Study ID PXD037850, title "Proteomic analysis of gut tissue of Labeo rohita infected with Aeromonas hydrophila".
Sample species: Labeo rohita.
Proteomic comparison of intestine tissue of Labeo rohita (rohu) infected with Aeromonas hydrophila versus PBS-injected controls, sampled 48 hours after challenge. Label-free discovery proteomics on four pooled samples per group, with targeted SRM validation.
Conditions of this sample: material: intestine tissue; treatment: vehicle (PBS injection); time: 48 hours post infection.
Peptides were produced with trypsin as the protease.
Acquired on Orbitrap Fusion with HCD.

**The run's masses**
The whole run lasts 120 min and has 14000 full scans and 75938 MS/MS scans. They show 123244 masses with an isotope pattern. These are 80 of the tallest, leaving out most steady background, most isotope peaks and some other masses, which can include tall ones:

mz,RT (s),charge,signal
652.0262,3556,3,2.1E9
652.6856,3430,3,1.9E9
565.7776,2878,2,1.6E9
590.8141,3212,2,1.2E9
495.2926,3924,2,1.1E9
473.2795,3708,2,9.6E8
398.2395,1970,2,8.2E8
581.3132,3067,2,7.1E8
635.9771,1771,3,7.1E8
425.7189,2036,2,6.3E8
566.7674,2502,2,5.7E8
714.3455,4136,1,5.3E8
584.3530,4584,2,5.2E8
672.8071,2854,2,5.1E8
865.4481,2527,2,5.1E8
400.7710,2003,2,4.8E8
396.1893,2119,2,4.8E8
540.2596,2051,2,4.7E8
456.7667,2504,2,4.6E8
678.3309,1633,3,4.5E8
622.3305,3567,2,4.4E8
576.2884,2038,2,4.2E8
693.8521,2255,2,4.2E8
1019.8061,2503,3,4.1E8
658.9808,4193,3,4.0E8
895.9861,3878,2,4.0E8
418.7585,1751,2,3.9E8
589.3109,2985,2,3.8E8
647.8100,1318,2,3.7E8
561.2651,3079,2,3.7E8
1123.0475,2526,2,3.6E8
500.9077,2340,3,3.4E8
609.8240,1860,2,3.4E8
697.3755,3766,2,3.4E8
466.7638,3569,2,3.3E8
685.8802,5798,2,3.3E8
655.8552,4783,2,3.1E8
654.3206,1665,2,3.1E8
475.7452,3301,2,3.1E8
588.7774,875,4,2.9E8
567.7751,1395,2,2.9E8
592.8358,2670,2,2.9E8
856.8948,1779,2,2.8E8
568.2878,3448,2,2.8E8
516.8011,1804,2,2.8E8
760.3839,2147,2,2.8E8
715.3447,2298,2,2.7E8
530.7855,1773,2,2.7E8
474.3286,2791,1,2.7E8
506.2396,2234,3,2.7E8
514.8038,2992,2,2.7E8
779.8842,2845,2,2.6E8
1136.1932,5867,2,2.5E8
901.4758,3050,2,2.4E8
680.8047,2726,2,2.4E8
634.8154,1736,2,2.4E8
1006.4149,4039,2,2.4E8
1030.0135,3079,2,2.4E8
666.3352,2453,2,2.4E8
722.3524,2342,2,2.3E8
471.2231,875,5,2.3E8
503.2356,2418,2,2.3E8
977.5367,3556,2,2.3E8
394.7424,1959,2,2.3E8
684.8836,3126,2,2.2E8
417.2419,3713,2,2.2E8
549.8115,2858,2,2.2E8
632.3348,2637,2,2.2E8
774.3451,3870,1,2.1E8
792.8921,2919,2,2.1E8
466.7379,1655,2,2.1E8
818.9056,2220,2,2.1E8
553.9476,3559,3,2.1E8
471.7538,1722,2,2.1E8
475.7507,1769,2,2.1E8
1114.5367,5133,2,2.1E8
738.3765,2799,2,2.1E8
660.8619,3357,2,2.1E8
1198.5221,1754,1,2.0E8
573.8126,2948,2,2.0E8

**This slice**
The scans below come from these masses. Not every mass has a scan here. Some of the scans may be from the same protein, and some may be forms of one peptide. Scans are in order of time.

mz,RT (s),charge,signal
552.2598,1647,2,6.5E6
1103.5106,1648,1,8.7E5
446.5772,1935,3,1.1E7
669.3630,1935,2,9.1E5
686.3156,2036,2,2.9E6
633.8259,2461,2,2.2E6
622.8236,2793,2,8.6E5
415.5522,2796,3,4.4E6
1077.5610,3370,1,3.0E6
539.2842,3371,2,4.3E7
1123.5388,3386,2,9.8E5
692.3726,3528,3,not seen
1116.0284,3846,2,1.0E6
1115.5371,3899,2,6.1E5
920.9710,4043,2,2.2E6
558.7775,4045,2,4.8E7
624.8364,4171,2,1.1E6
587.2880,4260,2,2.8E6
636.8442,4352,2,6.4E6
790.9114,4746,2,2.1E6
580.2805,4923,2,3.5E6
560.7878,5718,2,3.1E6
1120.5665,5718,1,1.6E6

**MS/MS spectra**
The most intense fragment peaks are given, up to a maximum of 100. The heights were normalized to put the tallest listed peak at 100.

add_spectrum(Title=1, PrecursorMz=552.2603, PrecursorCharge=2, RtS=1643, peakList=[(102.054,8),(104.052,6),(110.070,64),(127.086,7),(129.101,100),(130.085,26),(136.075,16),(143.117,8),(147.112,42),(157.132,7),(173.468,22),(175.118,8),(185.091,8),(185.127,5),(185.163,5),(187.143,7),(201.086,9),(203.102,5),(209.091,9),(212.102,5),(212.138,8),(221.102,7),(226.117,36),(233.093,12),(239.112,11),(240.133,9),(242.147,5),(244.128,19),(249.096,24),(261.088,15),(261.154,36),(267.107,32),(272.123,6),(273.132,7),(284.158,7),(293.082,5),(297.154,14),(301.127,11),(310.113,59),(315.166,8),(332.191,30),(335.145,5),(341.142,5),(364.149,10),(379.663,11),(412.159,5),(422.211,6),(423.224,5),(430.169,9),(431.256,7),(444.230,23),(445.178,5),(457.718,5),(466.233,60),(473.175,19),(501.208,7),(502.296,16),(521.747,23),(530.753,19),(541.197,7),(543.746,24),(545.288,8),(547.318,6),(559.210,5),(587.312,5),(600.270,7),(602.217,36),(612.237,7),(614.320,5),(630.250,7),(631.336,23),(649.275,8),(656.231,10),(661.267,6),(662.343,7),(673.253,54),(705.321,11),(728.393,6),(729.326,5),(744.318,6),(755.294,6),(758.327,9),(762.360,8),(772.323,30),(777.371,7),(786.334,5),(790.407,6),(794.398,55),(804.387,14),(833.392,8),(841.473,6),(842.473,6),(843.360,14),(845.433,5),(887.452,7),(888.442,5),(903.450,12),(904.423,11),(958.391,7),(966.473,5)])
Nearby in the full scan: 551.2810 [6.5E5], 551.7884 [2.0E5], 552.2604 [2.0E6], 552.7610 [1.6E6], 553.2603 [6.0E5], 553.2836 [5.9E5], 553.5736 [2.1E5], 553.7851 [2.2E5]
Best hit: [+43.0058]-EHYEAVANK
Assignment confidence: fairly confident, 90%
Assigned peaks:
* 102.054 = imm(E)
* 110.070 = imm(H)
* 129.101 = y1-H2O+
* 130.085 = y1-NH3+
* 136.075 = imm(Y)
* 147.112 = y1+
* 201.086 = internal EA
* 242.147 = internal AVA
* 244.128 = y2-NH3+
* 261.154 = y2+
* 273.132 = internal HY-CO
* 301.127 = internal HY
* 310.113 = b2+
* 315.166 = y3-NH3+
* 332.191 = y3+
* 364.149 = internal YEA
* 412.159 = internal HYE-H2O
* 430.169 = internal HYE
* 431.256 = y4+
* 445.178 = a3+
* 457.718 = y8-NH3++
* 466.233 = y8++
* 473.175 = b3+
* 501.208 = internal HYEA
* 502.296 = y5+
* 543.746 = precursor-NH3++
* 602.217 = b4+
* 631.336 = y6+
* 673.253 = b5+
* 772.323 = b6+
* 777.371 = y7-NH3+
* 794.398 = y7+
* 843.360 = b7+

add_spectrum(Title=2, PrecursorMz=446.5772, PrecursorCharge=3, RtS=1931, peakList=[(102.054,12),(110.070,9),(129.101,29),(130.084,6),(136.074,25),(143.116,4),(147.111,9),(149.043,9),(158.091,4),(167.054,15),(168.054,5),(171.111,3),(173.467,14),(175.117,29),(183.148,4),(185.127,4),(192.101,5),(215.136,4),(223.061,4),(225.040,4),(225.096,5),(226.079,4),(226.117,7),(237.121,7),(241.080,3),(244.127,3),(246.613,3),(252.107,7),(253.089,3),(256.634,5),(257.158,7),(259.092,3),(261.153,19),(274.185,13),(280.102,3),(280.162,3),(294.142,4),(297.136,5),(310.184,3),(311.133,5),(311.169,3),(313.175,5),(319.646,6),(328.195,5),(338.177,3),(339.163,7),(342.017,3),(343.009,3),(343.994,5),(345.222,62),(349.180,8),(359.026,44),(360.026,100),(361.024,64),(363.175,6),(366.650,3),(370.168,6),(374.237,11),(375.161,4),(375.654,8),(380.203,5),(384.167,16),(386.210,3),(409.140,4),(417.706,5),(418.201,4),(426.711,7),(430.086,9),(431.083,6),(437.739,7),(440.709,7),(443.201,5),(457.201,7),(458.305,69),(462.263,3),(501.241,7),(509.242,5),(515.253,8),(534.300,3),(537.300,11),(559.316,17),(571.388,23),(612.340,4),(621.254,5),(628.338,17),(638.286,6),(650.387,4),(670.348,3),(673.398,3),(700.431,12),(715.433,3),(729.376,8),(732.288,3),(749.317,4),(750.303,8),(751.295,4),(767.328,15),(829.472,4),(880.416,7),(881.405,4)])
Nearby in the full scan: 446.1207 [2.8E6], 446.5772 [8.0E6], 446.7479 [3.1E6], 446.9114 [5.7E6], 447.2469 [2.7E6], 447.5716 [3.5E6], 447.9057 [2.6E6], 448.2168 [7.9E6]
Best hit: KNHEEELLAVR
Assignment confidence: confident, 99%
Assigned peaks:
* 102.054 = imm(E)
* 110.070 = imm(H)
* 158.091 = y1-NH3+
* 175.117 = y1+
* 226.117 = b2-NH3+
* 246.613 = b4-NH3++
* 257.158 = y2-NH3+
* 274.185 = y2+
* 311.133 = b5-NH3++
* 319.646 = b5++
* 328.195 = y3-NH3+
* 345.222 = y3+
* 363.175 = b3-NH3+
* 375.161 = b6-H2O++
* 375.654 = b6-NH3++
* 380.203 = b3+
* 384.167 = b6++
* 440.709 = b7++
* 458.305 = y4+
* 509.242 = b4+
* 571.388 = y5+
* 621.254 = b5-NH3+
* 638.286 = b5+
* 700.431 = y6+
* 749.317 = b6-H2O+
* 750.303 = b6-NH3+
* 767.328 = b6+
* 829.472 = y7+
* 880.416 = b7+

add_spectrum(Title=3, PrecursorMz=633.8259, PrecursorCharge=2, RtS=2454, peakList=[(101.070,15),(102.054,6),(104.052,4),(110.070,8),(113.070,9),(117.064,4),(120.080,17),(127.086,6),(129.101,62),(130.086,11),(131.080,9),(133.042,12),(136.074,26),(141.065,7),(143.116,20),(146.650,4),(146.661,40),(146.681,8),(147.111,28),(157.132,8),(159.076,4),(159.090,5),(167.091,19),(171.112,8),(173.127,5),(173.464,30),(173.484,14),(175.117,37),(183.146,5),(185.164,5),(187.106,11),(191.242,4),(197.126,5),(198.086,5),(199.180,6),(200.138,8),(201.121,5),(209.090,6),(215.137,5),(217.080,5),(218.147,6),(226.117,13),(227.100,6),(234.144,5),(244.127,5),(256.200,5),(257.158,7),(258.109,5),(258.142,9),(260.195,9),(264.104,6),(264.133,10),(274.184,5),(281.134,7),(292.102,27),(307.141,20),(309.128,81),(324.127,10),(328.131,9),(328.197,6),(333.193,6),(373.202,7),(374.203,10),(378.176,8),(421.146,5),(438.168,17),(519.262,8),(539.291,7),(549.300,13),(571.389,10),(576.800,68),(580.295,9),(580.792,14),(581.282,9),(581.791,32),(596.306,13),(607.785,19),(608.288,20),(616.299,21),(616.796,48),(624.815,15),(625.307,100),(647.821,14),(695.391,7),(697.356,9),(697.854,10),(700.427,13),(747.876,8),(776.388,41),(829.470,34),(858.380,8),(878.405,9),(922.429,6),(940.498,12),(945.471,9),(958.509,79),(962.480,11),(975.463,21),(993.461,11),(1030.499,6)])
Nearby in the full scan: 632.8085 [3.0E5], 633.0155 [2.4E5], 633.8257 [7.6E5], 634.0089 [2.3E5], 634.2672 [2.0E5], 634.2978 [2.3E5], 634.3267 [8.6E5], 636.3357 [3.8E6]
Compared with scan 2, the neutral mass is about 71.07 Da lighter. Shared peaks include that scan's y1+, y2+, y5+, y6+ and y7+. Shifted by that mass: scan 2's b3+ to 309.128 (b2+ here), b4+ to 438.168 (b3+ here).
Best hit: NH[+57.0215]EEELLAVR
Assignment confidence: leaning, 75%
Assigned peaks:
* 102.054 = imm(E)
* 110.070 = imm(H)
* 175.117 = y1+
* 257.158 = y2-NH3+
* 274.184 = y2+
* 281.134 = a2+
* 292.102 = b2-NH3+
* 309.128 = b2+
* 328.197 = y3-NH3+
* 421.146 = b3-NH3+
* 438.168 = b3+
* 571.389 = y5+
* 576.800 = y9++
* 624.815 = precursor-H2O++
* 625.307 = precursor-NH3++
* 700.427 = y6+
* 829.470 = y7+
* 922.429 = b7+
* 940.498 = y8-H2O+
* 958.509 = y8+
* 993.461 = b8+

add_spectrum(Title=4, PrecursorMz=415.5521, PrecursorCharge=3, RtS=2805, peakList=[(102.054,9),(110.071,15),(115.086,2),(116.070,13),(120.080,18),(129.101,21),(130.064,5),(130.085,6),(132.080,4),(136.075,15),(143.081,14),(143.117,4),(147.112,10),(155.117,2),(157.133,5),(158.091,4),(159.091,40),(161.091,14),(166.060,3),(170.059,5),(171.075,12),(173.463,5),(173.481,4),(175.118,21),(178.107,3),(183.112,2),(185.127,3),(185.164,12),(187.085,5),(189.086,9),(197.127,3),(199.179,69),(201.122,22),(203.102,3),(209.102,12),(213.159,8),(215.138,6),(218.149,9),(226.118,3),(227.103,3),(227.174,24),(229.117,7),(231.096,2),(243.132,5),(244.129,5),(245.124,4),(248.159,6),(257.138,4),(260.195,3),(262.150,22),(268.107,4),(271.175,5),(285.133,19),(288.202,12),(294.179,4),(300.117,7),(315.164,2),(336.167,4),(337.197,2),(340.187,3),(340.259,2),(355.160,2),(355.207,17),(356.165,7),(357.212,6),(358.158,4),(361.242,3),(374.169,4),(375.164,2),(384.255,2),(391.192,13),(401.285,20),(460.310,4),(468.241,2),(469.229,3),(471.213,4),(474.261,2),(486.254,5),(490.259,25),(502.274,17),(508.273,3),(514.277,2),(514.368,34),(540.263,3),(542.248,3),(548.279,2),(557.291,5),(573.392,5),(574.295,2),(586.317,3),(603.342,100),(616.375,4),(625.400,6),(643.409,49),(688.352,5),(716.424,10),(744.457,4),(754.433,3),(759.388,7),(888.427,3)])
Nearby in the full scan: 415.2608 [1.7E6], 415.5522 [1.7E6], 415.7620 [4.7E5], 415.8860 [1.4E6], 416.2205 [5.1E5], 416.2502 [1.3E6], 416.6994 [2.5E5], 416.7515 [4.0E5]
Best hit: KDLEAWFHAK
Assignment confidence: confident, 99%
Assigned peaks:
* 102.054 = imm(E)
* 110.071 = imm(H)
* 120.080 = imm(F)
* 129.101 = y1-H2O+
* 130.085 = y1-NH3+
* 147.112 = y1+
* 159.091 = imm(W)
* 178.107 = y3++
* 201.122 = y2-NH3+
* 218.149 = y2+
* 226.118 = b2-H2O+
* 227.103 = b2-NH3+
* 244.129 = b2+
* 336.167 = y5-NH3++
* 337.197 = y3-H2O+
* 340.187 = b3-NH3+
* 355.207 = y3+
* 357.212 = b3+
* 358.158 = internal DLE
* 468.241 = b4-H2O+
* 469.229 = b4-NH3+
* 471.213 = internal WFH
* 486.254 = b4+
* 502.274 = y4+
* 540.263 = b5-NH3+
* 542.248 = internal AWFH
* 557.291 = b5+
* 688.352 = y5+
* 759.388 = y6+
* 888.427 = y7+

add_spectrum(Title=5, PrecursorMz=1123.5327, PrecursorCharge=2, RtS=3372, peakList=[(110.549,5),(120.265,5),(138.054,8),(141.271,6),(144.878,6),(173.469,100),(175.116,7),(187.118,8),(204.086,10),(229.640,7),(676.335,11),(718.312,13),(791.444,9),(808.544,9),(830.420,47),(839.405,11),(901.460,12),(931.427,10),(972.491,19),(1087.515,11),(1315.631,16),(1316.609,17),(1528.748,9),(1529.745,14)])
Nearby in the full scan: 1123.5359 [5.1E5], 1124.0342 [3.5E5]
Best hit: AQM[+15.9949]SGQVNVEVDAAPQEDLTK
Assignment confidence: fairly confident, 90%
Assigned peaks:
* 718.312 = b7+
* 830.420 = y7+
* 901.460 = y8+
* 931.427 = b9+
* 972.491 = y9+
* 1087.515 = y10+
* 1315.631 = y12+
* 1528.748 = y14+
* 1529.745 = y14+ M+1

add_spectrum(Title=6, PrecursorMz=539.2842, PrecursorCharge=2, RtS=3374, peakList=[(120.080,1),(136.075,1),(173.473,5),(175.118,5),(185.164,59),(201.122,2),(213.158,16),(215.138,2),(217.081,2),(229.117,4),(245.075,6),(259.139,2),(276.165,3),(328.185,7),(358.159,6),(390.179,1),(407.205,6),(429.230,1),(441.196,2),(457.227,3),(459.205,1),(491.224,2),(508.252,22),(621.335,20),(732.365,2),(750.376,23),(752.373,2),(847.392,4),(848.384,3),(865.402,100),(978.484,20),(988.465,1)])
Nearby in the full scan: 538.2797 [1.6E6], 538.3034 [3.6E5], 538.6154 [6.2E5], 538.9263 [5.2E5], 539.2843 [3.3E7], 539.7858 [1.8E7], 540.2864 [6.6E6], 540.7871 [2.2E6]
Best hit: VLDELTMTR
Assignment confidence: confident, 99%
Assigned peaks:
* 175.118 = y1+
* 185.164 = a2+
* 201.122 = internal LD-CO
* 213.158 = b2+
* 215.138 = internal LT
* 217.081 = internal DE-CO
* 229.117 = internal LD
* 245.075 = internal DE
* 259.139 = y2-NH3+
* 276.165 = y2+
* 328.185 = b3+
* 358.159 = internal LDE
* 390.179 = y3-NH3+
* 407.205 = y3+
* 429.230 = a4+
* 457.227 = b4+
* 459.205 = internal DELT
* 491.224 = y4-NH3+
* 508.252 = y4+
* 621.335 = y5+
* 732.365 = y6-H2O+
* 750.376 = y6+
* 847.392 = y7-H2O+
* 848.384 = y7-NH3+
* 865.402 = y7+
* 978.484 = y8+

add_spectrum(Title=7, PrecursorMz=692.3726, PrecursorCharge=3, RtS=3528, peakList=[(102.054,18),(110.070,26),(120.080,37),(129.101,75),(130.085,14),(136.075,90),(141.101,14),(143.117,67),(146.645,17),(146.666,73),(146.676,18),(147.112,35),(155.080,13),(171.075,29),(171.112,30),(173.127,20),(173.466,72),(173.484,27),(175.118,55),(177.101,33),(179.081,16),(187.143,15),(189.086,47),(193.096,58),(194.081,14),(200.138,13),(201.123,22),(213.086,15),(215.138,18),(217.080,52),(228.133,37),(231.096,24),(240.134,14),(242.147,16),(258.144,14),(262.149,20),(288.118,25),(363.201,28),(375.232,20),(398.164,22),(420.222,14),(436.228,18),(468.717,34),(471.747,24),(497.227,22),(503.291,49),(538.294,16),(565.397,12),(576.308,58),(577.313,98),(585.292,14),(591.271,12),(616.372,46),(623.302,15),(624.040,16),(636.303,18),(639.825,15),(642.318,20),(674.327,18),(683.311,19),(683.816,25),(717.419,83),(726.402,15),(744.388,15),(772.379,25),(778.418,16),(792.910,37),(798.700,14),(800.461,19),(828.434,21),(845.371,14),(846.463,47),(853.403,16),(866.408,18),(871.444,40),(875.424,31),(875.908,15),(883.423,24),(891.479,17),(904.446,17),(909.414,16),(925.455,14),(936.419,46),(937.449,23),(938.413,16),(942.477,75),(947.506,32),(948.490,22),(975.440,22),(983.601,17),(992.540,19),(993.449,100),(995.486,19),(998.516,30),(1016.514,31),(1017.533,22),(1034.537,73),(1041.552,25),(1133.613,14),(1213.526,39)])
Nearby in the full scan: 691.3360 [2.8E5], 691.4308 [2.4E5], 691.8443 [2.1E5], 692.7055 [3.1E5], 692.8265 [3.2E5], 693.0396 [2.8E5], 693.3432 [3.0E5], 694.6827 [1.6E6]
Best hit: SEALNKEVAVSTETLQISR
Assignment confidence: confident, 99%
Assigned peaks:
* 102.054 = imm(E)
* 175.118 = y1+
* 189.086 = a2+
* 217.080 = b2+
* 240.134 = internal AVS-H2O
* 258.144 = internal AVS
* 262.149 = y2+
* 288.118 = b3+
* 375.232 = y3+
* 436.228 = b8++
* 471.747 = b9++
* 497.227 = b5-H2O+
* 503.291 = y4+
* 616.372 = y5+
* 717.419 = y6+
* 744.388 = a7+
* 772.379 = b7+
* 846.463 = y7+
* 871.444 = b8+
* 925.455 = b9-NH3+
* 942.477 = b9+
* 947.506 = y8+
* 1034.537 = y9+
* 1041.552 = b10+
* 1133.613 = y10+

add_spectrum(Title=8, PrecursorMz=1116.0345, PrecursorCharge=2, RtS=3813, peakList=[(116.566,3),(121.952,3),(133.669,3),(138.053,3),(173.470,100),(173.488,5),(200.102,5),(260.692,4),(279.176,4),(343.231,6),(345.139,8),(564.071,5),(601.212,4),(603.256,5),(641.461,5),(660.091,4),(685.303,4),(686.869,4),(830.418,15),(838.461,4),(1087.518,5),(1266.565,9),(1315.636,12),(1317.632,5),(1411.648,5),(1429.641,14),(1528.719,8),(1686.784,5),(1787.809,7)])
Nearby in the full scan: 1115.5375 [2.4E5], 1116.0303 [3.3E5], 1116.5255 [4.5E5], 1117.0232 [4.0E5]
Best hit: AQMSGQVNVEVDAAPQEDLTK with an M+1 precursor
Assignment confidence: fairly confident, 85%
Assigned peaks:
* 200.102 = b2+
* 343.231 = y3-H2O+
* 603.256 = b6+
* 685.303 = b7-NH3+
* 830.418 = y7+
* 1087.518 = y10+
* 1315.636 = y12+
* 1528.719 = y14+

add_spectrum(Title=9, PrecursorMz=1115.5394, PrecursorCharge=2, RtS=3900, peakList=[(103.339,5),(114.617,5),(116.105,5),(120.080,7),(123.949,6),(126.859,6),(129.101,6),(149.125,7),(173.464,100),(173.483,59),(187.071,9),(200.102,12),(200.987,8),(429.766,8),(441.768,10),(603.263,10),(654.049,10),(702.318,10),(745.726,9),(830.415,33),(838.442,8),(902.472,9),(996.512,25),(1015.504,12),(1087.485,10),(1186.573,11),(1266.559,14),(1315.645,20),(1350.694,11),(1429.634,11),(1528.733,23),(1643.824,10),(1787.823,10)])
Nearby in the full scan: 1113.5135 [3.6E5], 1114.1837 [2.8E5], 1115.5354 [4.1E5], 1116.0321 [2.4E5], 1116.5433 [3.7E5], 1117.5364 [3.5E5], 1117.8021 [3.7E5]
Against scan 5, the neutral mass is about 15.99 Da lighter. Recurring here: that scan's y7+, y12+ and y14+. Moved by the same mass: that scan's b7+ to 702.318.
Best hit: AQMSGQVNVEVDAAPQEDLTK
Assignment confidence: fairly confident, 90%
Assigned peaks:
* 129.101 = y1-H2O+
* 200.102 = b2+
* 603.263 = b6+
* 702.318 = b7+
* 830.415 = y7+
* 1186.573 = y11+
* 1315.645 = y12+
* 1528.733 = y14+

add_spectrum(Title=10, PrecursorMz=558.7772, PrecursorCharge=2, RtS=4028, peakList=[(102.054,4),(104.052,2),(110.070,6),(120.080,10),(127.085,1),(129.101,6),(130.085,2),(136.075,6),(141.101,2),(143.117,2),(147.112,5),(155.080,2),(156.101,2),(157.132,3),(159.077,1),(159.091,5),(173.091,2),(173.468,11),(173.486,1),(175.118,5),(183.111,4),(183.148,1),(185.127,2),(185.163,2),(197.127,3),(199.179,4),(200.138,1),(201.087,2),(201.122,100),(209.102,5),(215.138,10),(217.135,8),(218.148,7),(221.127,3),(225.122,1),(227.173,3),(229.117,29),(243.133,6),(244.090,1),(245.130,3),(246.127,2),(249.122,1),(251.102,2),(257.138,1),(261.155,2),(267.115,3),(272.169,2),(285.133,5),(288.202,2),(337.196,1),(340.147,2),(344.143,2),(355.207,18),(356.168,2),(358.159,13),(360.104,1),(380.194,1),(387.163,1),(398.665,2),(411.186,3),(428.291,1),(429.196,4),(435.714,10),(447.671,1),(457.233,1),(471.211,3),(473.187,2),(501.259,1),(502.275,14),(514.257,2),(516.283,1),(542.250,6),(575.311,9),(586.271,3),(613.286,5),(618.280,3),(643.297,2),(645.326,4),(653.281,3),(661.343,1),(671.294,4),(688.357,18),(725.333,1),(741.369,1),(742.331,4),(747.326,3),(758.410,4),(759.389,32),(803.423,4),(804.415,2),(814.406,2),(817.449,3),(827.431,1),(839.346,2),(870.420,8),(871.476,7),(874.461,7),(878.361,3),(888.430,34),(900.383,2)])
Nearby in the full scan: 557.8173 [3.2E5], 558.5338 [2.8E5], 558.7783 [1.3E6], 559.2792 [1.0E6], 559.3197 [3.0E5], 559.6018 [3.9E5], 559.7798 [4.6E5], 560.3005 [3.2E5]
Relative to scan 4, the neutral mass is about 128.09 Da lighter. The peaks in common include that scan's y1+, y2+, y3+, y4+, y5+, y6+ and y7+. Moved by the same mass: that scan's b3+ to 229.117 (b2+ here), b4+ to 358.159 (b3+ here), b5+ to 429.196 (b4+ here).
Best hit: DLEAWFHAK
Assignment confidence: confident, 99%
Assigned peaks:
* 102.054 = imm(E)
* 110.070 = imm(H)
* 120.080 = imm(F)
* 129.101 = y1-H2O+
* 130.085 = y1-NH3+
* 147.112 = y1+
* 159.091 = imm(W)
* 173.091 = internal EA-CO
* 200.138 = y2-H2O+
* 201.087 = internal EA
* 201.122 = a2+
* 209.102 = internal HA
* 215.138 = internal LE-CO
* 218.148 = y2+
* 225.122 = internal LE-H2O
* 229.117 = b2+
* 243.133 = internal LE
* 257.138 = internal FH-CO
* 285.133 = internal FH
* 337.196 = y3-H2O+
* 340.147 = b3-H2O+
* 355.207 = y3+
* 356.168 = internal FHA
* 358.159 = b3+
* 380.194 = y6++
* 387.163 = internal EAW
* 411.186 = b4-H2O+
* 429.196 = b4+
* 435.714 = y7-H2O++
* 471.211 = internal WFH
* 501.259 = y8++
* 502.275 = y4+
* 542.250 = internal AWFH
* 688.357 = y5+
* 759.389 = y6+
* 870.420 = y7-H2O+
* 888.430 = y7+

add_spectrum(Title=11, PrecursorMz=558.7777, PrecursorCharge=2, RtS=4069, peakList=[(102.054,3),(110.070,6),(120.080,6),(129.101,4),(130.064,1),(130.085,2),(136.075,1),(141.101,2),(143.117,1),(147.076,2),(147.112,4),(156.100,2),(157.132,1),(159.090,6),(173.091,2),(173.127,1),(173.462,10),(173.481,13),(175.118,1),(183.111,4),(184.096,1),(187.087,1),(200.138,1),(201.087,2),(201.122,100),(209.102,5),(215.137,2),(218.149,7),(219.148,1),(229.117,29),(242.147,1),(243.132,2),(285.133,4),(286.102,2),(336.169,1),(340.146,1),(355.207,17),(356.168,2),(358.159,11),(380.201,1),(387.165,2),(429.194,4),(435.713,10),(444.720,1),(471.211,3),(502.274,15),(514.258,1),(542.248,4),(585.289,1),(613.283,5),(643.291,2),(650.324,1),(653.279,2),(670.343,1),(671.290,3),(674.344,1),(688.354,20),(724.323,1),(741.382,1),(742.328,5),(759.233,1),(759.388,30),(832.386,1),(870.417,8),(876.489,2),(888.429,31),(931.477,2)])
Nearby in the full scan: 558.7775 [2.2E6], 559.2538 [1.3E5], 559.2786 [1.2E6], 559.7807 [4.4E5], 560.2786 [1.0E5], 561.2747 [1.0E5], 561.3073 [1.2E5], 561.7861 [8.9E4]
Same precursor as scan 10. The peaks in common include scan 10's y1+, y2+, y3+, y4+, y5+, y6+, y6++ and y7+.
Best hit: DLEAWFHAK
Assignment confidence: confident, 99%
Assigned peaks:
* 102.054 = imm(E)
* 110.070 = imm(H)
* 120.080 = imm(F)
* 129.101 = y1-H2O+
* 130.085 = y1-NH3+
* 147.112 = y1+
* 159.090 = imm(W)
* 173.091 = internal EA-CO
* 200.138 = y2-H2O+
* 201.087 = internal EA
* 201.122 = a2+
* 209.102 = internal HA
* 215.137 = internal LE-CO
* 218.149 = y2+
* 229.117 = b2+
* 243.132 = internal LE
* 285.133 = internal FH
* 336.169 = y5-NH3++
* 340.146 = b3-H2O+
* 355.207 = y3+
* 356.168 = internal FHA
* 358.159 = b3+
* 380.201 = y6++
* 387.165 = internal EAW
* 429.194 = b4+
* 435.713 = y7-H2O++
* 444.720 = y7++
* 471.211 = internal WFH
* 502.274 = y4+
* 542.248 = internal AWFH
* 688.354 = y5+
* 759.388 = y6+
* 870.417 = y7-H2O+
* 888.429 = y7+

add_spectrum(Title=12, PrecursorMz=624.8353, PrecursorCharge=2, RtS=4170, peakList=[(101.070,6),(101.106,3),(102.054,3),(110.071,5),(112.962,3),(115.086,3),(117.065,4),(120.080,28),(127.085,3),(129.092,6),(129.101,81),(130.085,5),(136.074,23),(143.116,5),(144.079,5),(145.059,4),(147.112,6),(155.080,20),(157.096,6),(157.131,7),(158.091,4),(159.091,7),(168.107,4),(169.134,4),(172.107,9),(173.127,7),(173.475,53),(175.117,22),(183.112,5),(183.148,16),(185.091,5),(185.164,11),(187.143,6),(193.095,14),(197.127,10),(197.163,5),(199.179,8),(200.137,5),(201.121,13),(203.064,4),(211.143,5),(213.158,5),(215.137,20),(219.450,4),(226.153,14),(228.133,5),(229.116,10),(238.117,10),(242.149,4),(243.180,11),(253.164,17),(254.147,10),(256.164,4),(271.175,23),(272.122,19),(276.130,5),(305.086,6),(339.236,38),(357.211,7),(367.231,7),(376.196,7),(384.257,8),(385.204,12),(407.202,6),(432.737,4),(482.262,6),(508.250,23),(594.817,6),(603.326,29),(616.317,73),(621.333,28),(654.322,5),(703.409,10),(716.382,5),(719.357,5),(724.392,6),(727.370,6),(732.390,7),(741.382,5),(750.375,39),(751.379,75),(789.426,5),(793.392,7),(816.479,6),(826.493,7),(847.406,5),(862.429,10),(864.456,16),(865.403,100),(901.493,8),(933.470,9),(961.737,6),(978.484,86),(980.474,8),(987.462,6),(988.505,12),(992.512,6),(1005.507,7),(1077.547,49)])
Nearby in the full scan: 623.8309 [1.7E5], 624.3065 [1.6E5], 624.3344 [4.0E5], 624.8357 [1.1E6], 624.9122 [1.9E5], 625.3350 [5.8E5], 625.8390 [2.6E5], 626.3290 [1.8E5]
Compared with scan 6, this peptide measures about 171.10 Da heavier. The peaks in common include that scan's y1+, y3+, y4+, y5+, y6+, y7+ and y8+. Moved by the same mass: scan 6's b2+ to 384.257 (b3+ here).
Best hit: [+43.0058]-KVLDELTMTR
Assignment confidence: fairly confident, 90%
Assigned peaks:
* 101.106 = imm(K)
* 102.054 = imm(E)
* 158.091 = y1-NH3+
* 172.107 = b1+
* 175.117 = y1+
* 185.164 = internal VL-CO
* 187.143 = internal LT-CO
* 197.127 = internal LT-H2O
* 201.121 = internal LD-CO
* 213.158 = internal VL
* 215.137 = internal LT
* 229.116 = internal LD
* 243.180 = a2+
* 253.164 = b2-H2O+
* 254.147 = b2-NH3+
* 271.175 = b2+
* 367.231 = b3-NH3+
* 384.257 = b3+
* 407.202 = y3+
* 482.262 = b4-NH3+
* 508.250 = y4+
* 603.326 = y5-H2O+
* 616.317 = precursor-NH3++
* 621.333 = y5+
* 750.375 = y6+
* 865.403 = y7+
* 978.484 = y8+
* 1077.547 = y9+

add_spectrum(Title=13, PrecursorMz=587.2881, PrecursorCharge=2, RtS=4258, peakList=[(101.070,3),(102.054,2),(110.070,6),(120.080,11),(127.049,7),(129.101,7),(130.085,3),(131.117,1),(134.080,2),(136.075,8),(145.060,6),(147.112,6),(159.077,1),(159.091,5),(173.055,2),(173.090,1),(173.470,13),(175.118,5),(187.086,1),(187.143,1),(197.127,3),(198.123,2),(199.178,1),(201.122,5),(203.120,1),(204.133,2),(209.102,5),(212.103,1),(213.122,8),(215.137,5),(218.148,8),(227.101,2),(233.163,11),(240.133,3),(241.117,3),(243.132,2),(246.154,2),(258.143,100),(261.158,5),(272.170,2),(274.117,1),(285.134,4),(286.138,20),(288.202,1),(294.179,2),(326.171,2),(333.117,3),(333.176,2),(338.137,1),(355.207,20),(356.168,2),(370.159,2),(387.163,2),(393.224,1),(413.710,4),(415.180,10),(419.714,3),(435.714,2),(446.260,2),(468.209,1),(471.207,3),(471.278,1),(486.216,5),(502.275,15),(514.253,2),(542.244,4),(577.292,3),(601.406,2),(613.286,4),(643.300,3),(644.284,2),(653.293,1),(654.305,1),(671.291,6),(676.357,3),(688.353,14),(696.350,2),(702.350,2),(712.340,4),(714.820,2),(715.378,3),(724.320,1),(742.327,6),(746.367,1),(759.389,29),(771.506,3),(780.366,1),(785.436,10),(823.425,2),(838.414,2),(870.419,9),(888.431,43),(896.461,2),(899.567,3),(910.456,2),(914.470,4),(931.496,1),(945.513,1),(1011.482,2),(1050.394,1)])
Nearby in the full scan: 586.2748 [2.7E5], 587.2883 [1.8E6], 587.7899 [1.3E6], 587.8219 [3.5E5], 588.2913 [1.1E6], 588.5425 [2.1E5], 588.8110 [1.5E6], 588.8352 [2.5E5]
Relative to scan 11, this peptide measures about 57.02 Da heavier. Recurring here: that scan's y1+, y2+, y3+, y4+, y5+, y6+ and y7+. Moved by the same mass: scan 11's b2+ to 286.138, b3+ to 415.180, b4+ to 486.216.
Best hit: [+57.0215]-DLEAWFHAK
Assignment confidence: leaning, 80%
Not ruled out: D[+57.0215]LEAWFHAK (doubtful, 10%)
Assigned peaks (best match):
* 102.054 = imm(E)
* 110.070 = imm(H)
* 120.080 = imm(F)
* 129.101 = y1-H2O+
* 130.085 = y1-NH3+
* 145.060 = a1+
* 147.112 = y1+
* 159.091 = imm(W)
* 173.055 = b1+
* 201.122 = y2-NH3+
* 209.102 = internal HA
* 215.137 = internal LE-CO
* 218.148 = y2+
* 243.132 = internal LE
* 258.143 = a2+
* 285.134 = internal FH
* 286.138 = b2+
* 355.207 = y3+
* 356.168 = internal FHA
* 387.163 = internal EAW
* 415.180 = b3+
* 435.714 = y7-H2O++
* 468.209 = b4-H2O+
* 471.207 = internal WFH
* 486.216 = b4+
* 502.275 = y4+
* 542.244 = internal AWFH
* 688.353 = y5+
* 759.389 = y6+
* 870.419 = y7-H2O+
* 888.431 = y7+

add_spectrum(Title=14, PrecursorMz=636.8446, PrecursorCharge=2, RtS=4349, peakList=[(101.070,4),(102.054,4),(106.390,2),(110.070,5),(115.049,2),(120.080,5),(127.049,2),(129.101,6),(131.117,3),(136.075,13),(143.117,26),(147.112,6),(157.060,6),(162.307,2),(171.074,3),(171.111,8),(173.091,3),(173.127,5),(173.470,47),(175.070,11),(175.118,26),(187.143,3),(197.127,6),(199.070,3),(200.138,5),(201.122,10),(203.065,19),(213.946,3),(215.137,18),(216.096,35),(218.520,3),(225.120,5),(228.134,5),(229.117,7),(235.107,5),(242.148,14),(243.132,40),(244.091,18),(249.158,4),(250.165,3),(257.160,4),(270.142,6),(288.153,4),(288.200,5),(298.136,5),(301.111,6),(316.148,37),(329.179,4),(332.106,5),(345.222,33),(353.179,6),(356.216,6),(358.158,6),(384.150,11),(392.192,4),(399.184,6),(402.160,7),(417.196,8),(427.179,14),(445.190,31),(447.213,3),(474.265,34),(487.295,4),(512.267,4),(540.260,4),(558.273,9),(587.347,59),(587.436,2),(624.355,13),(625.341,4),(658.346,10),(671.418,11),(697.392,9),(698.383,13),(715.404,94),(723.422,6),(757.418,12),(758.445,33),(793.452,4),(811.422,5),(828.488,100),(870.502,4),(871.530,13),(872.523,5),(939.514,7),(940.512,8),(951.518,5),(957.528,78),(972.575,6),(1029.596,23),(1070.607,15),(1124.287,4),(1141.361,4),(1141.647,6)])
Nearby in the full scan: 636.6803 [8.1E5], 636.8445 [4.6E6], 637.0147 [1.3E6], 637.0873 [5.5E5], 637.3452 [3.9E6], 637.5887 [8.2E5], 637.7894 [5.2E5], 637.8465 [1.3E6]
Best hit: SDLELQIEGLR
Assignment confidence: confident, 99%
Assigned peaks:
* 101.070 = imm(Q)
* 102.054 = imm(E)
* 143.117 = internal GL-CO
* 171.111 = internal GL
* 175.070 = a2+
* 175.118 = y1+
* 201.122 = internal DL-CO
* 203.065 = b2+
* 215.137 = internal LE-CO
* 225.120 = internal LE-H2O
* 229.117 = internal DL
* 242.148 = internal LQ
* 243.132 = internal LE
* 288.153 = a3+
* 288.200 = y2+
* 298.136 = b3-H2O+
* 316.148 = b3+
* 345.222 = y3+
* 356.216 = internal LEL
* 358.158 = internal DLE
* 417.196 = a4+
* 427.179 = b4-H2O+
* 445.190 = b4+
* 474.265 = y4+
* 540.260 = b5-H2O+
* 558.273 = b5+
* 587.347 = y5+
* 697.392 = y6-H2O+
* 698.383 = y6-NH3+
* 715.404 = y6+
* 828.488 = y7+
* 939.514 = y8-H2O+
* 940.512 = y8-H2O+ M+1
* 957.528 = y8+
* 1070.607 = y9+

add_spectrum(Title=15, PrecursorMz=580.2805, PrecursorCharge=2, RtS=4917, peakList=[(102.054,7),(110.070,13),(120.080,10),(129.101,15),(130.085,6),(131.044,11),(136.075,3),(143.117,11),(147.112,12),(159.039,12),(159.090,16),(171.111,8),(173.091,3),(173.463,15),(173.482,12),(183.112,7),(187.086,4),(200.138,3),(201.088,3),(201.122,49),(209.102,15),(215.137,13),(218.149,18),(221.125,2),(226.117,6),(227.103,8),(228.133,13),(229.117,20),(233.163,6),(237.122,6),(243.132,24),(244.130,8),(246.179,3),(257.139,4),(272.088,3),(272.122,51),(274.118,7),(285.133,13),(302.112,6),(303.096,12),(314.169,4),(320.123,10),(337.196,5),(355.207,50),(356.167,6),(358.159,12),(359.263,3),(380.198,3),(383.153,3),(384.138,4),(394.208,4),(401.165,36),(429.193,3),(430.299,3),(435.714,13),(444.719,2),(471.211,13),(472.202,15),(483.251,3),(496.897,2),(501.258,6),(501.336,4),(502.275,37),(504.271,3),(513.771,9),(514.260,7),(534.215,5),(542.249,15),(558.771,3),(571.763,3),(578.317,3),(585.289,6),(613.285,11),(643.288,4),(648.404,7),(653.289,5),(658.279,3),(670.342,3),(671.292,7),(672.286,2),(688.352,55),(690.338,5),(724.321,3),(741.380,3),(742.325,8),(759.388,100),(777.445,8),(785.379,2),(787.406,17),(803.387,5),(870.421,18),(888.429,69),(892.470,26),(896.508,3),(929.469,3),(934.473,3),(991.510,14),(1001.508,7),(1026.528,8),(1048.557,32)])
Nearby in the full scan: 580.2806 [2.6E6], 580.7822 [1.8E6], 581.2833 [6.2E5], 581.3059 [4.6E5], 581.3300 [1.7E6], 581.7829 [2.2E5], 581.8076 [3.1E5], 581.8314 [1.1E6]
Compared with scan 11, the neutral mass is about 43.01 Da heavier. Shared peaks include scan 11's y2+, y3+, y4+, y5+, y6+, y6++, y7+ and y7++. Moved by the same mass: scan 11's b2+ to 272.122, b3+ to 401.165, b4+ to 472.202.
Best hit: [+43.0058]-DLEAWFHAK
Assignment confidence: fairly confident, 90%
Assigned peaks:
* 102.054 = imm(E)
* 110.070 = imm(H)
* 120.080 = imm(F)
* 129.101 = y1-H2O+
* 130.085 = y1-NH3+
* 131.044 = a1+
* 147.112 = y1+
* 159.039 = b1+
* 159.090 = imm(W)
* 173.091 = internal EA-CO
* 200.138 = y2-H2O+
* 201.088 = internal EA
* 201.122 = y2-NH3+
* 209.102 = internal HA
* 215.137 = internal LE-CO
* 218.149 = y2+
* 243.132 = internal LE
* 244.130 = a2+
* 257.139 = internal FH-CO
* 272.122 = b2+
* 285.133 = internal FH
* 314.169 = internal LEA
* 337.196 = y3-H2O+
* 355.207 = y3+
* 356.167 = internal FHA
* 380.198 = y6++
* 383.153 = b3-H2O+
* 401.165 = b3+
* 435.714 = y7-H2O++
* 444.719 = y7++
* 471.211 = internal WFH
* 472.202 = b4+
* 501.258 = y8++
* 502.275 = y4+
* 542.249 = internal AWFH
* 571.763 = precursor-NH3++
* 658.279 = b5+
* 688.352 = y5+
* 759.388 = y6+
* 870.421 = y7-H2O+
* 888.429 = y7+
* 1001.508 = y8+

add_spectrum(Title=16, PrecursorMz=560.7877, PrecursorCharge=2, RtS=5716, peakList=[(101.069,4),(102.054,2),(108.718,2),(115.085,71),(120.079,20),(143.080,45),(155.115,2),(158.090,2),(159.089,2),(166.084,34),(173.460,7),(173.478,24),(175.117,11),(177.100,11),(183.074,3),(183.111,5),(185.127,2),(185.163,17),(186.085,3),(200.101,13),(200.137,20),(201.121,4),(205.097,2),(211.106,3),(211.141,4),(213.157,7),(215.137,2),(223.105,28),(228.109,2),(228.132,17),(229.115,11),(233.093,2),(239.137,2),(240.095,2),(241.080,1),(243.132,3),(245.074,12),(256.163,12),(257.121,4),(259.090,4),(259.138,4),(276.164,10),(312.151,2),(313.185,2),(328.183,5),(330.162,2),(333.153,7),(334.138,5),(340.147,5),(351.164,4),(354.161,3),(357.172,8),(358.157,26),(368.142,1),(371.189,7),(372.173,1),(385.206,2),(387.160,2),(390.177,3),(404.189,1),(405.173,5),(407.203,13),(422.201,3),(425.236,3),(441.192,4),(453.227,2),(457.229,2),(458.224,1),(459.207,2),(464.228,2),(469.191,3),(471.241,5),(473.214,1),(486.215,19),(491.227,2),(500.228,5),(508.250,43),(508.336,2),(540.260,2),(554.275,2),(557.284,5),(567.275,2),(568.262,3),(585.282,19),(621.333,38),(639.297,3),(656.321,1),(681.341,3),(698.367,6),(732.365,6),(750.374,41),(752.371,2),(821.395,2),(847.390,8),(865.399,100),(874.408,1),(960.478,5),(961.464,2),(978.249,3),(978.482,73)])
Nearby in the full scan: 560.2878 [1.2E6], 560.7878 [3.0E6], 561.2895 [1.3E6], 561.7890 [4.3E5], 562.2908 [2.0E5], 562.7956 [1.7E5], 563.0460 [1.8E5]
Relative to scan 6, this peptide measures about 43.01 Da heavier. Recurring here: that scan's y1+, y2+, y3+, y4+, y5+, y6+, y7+ and y8+. Shifted by that mass: that scan's b2+ to 256.163, b3+ to 371.189, b4+ to 500.228.
Best hit: [+43.0058]-VLDELTMTR
Assignment confidence: fairly confident, 85%
Assigned peaks:
* 102.054 = imm(E)
* 115.085 = a1+
* 143.080 = b1+
* 158.090 = y1-NH3+
* 175.117 = y1+
* 201.121 = internal LD-CO
* 205.097 = internal TM-CO
* 215.137 = internal LT
* 229.115 = internal LD
* 233.093 = internal TM
* 243.132 = internal EL
* 245.074 = internal DE
* 256.163 = b2+
* 259.138 = y2-NH3+
* 276.164 = y2+
* 334.138 = internal TMT
* 340.147 = internal LDE-H2O
* 358.157 = internal LDE
* 371.189 = b3+
* 390.177 = y3-NH3+
* 407.203 = y3+
* 459.207 = internal DELT
* 471.241 = internal LDEL
* 491.227 = y4-NH3+
* 500.228 = b4+
* 508.250 = y4+
* 621.333 = y5+
* 732.365 = y6-H2O+
* 750.374 = y6+
* 847.390 = y7-H2O+
* 865.399 = y7+
* 960.478 = y8-H2O+
* 961.464 = y8-NH3+
* 978.482 = y8+

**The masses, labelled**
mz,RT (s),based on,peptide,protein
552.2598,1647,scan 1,[+43.0058]-EHYEAVANK,Type I cytoskeletal 13-like protein (A0A498LA53)
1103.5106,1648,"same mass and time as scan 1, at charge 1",[+43.0058]-EHYEAVANK,Type I cytoskeletal 13-like protein (A0A498LA53)
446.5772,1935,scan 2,KNHEEELLAVR,Type I cytoskeletal 13-like protein (A0A498LA53)
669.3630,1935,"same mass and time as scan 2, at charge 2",KNHEEELLAVR,Type I cytoskeletal 13-like protein (A0A498LA53)
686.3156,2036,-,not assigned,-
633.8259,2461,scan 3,NH[+57.0215]EEELLAVR (uncertain),"Type I cytoskeletal 13-like protein (A0A498LA53), if the peptide is right"
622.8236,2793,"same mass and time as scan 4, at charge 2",KDLEAWFHAK,Type I cytoskeletal 13-like protein (A0A498LA53)
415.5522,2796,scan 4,KDLEAWFHAK,Type I cytoskeletal 13-like protein (A0A498LA53)
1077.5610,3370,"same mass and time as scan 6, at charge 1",VLDELTMTR,Type I cytoskeletal 13-like protein (A0A498LA53)
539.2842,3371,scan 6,VLDELTMTR,Type I cytoskeletal 13-like protein (A0A498LA53)
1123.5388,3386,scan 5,AQM[+15.9949]SGQVNVEVDAAPQEDLTK,Type I cytoskeletal 13-like protein (A0A498LA53)
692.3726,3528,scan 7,SEALNKEVAVSTETLQISR,Type I cytoskeletal 13-like protein (A0A498LA53)
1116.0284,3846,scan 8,AQMSGQVNVEVDAAPQEDLTK with an M+1 precursor,Type I cytoskeletal 13-like protein (A0A498LA53)
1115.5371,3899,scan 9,AQMSGQVNVEVDAAPQEDLTK,Type I cytoskeletal 13-like protein (A0A498LA53)
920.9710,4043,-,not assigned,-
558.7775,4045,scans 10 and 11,DLEAWFHAK,Type I cytoskeletal 13-like protein (A0A498LA53)
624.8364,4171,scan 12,[+43.0058]-KVLDELTMTR,Type I cytoskeletal 13-like protein (A0A498LA53)
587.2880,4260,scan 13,[+57.0215]-DLEAWFHAK (site uncertain),Type I cytoskeletal 13-like protein (A0A498LA53)
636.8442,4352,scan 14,SDLELQIEGLR,Type I cytoskeletal 13-like protein (A0A498LA53)
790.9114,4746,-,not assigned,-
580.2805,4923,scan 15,[+43.0058]-DLEAWFHAK,Type I cytoskeletal 13-like protein (A0A498LA53)
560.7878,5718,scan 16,[+43.0058]-VLDELTMTR,Type I cytoskeletal 13-like protein (A0A498LA53)
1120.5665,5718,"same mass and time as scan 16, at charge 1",[+43.0058]-VLDELTMTR,Type I cytoskeletal 13-like protein (A0A498LA53)

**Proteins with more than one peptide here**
- Scans 1, 2, 4, 5, 6, 7, 8, 9, 10, 11, 12, 13, 14, 15 and 16: 9 peptides of Type I cytoskeletal 13-like protein (ROHU_035635, A0A498LA53). These scans cover residues 189-209, 217-248, 255-263 and 266-294 of its 434 residues. Scan 3 may belong here too.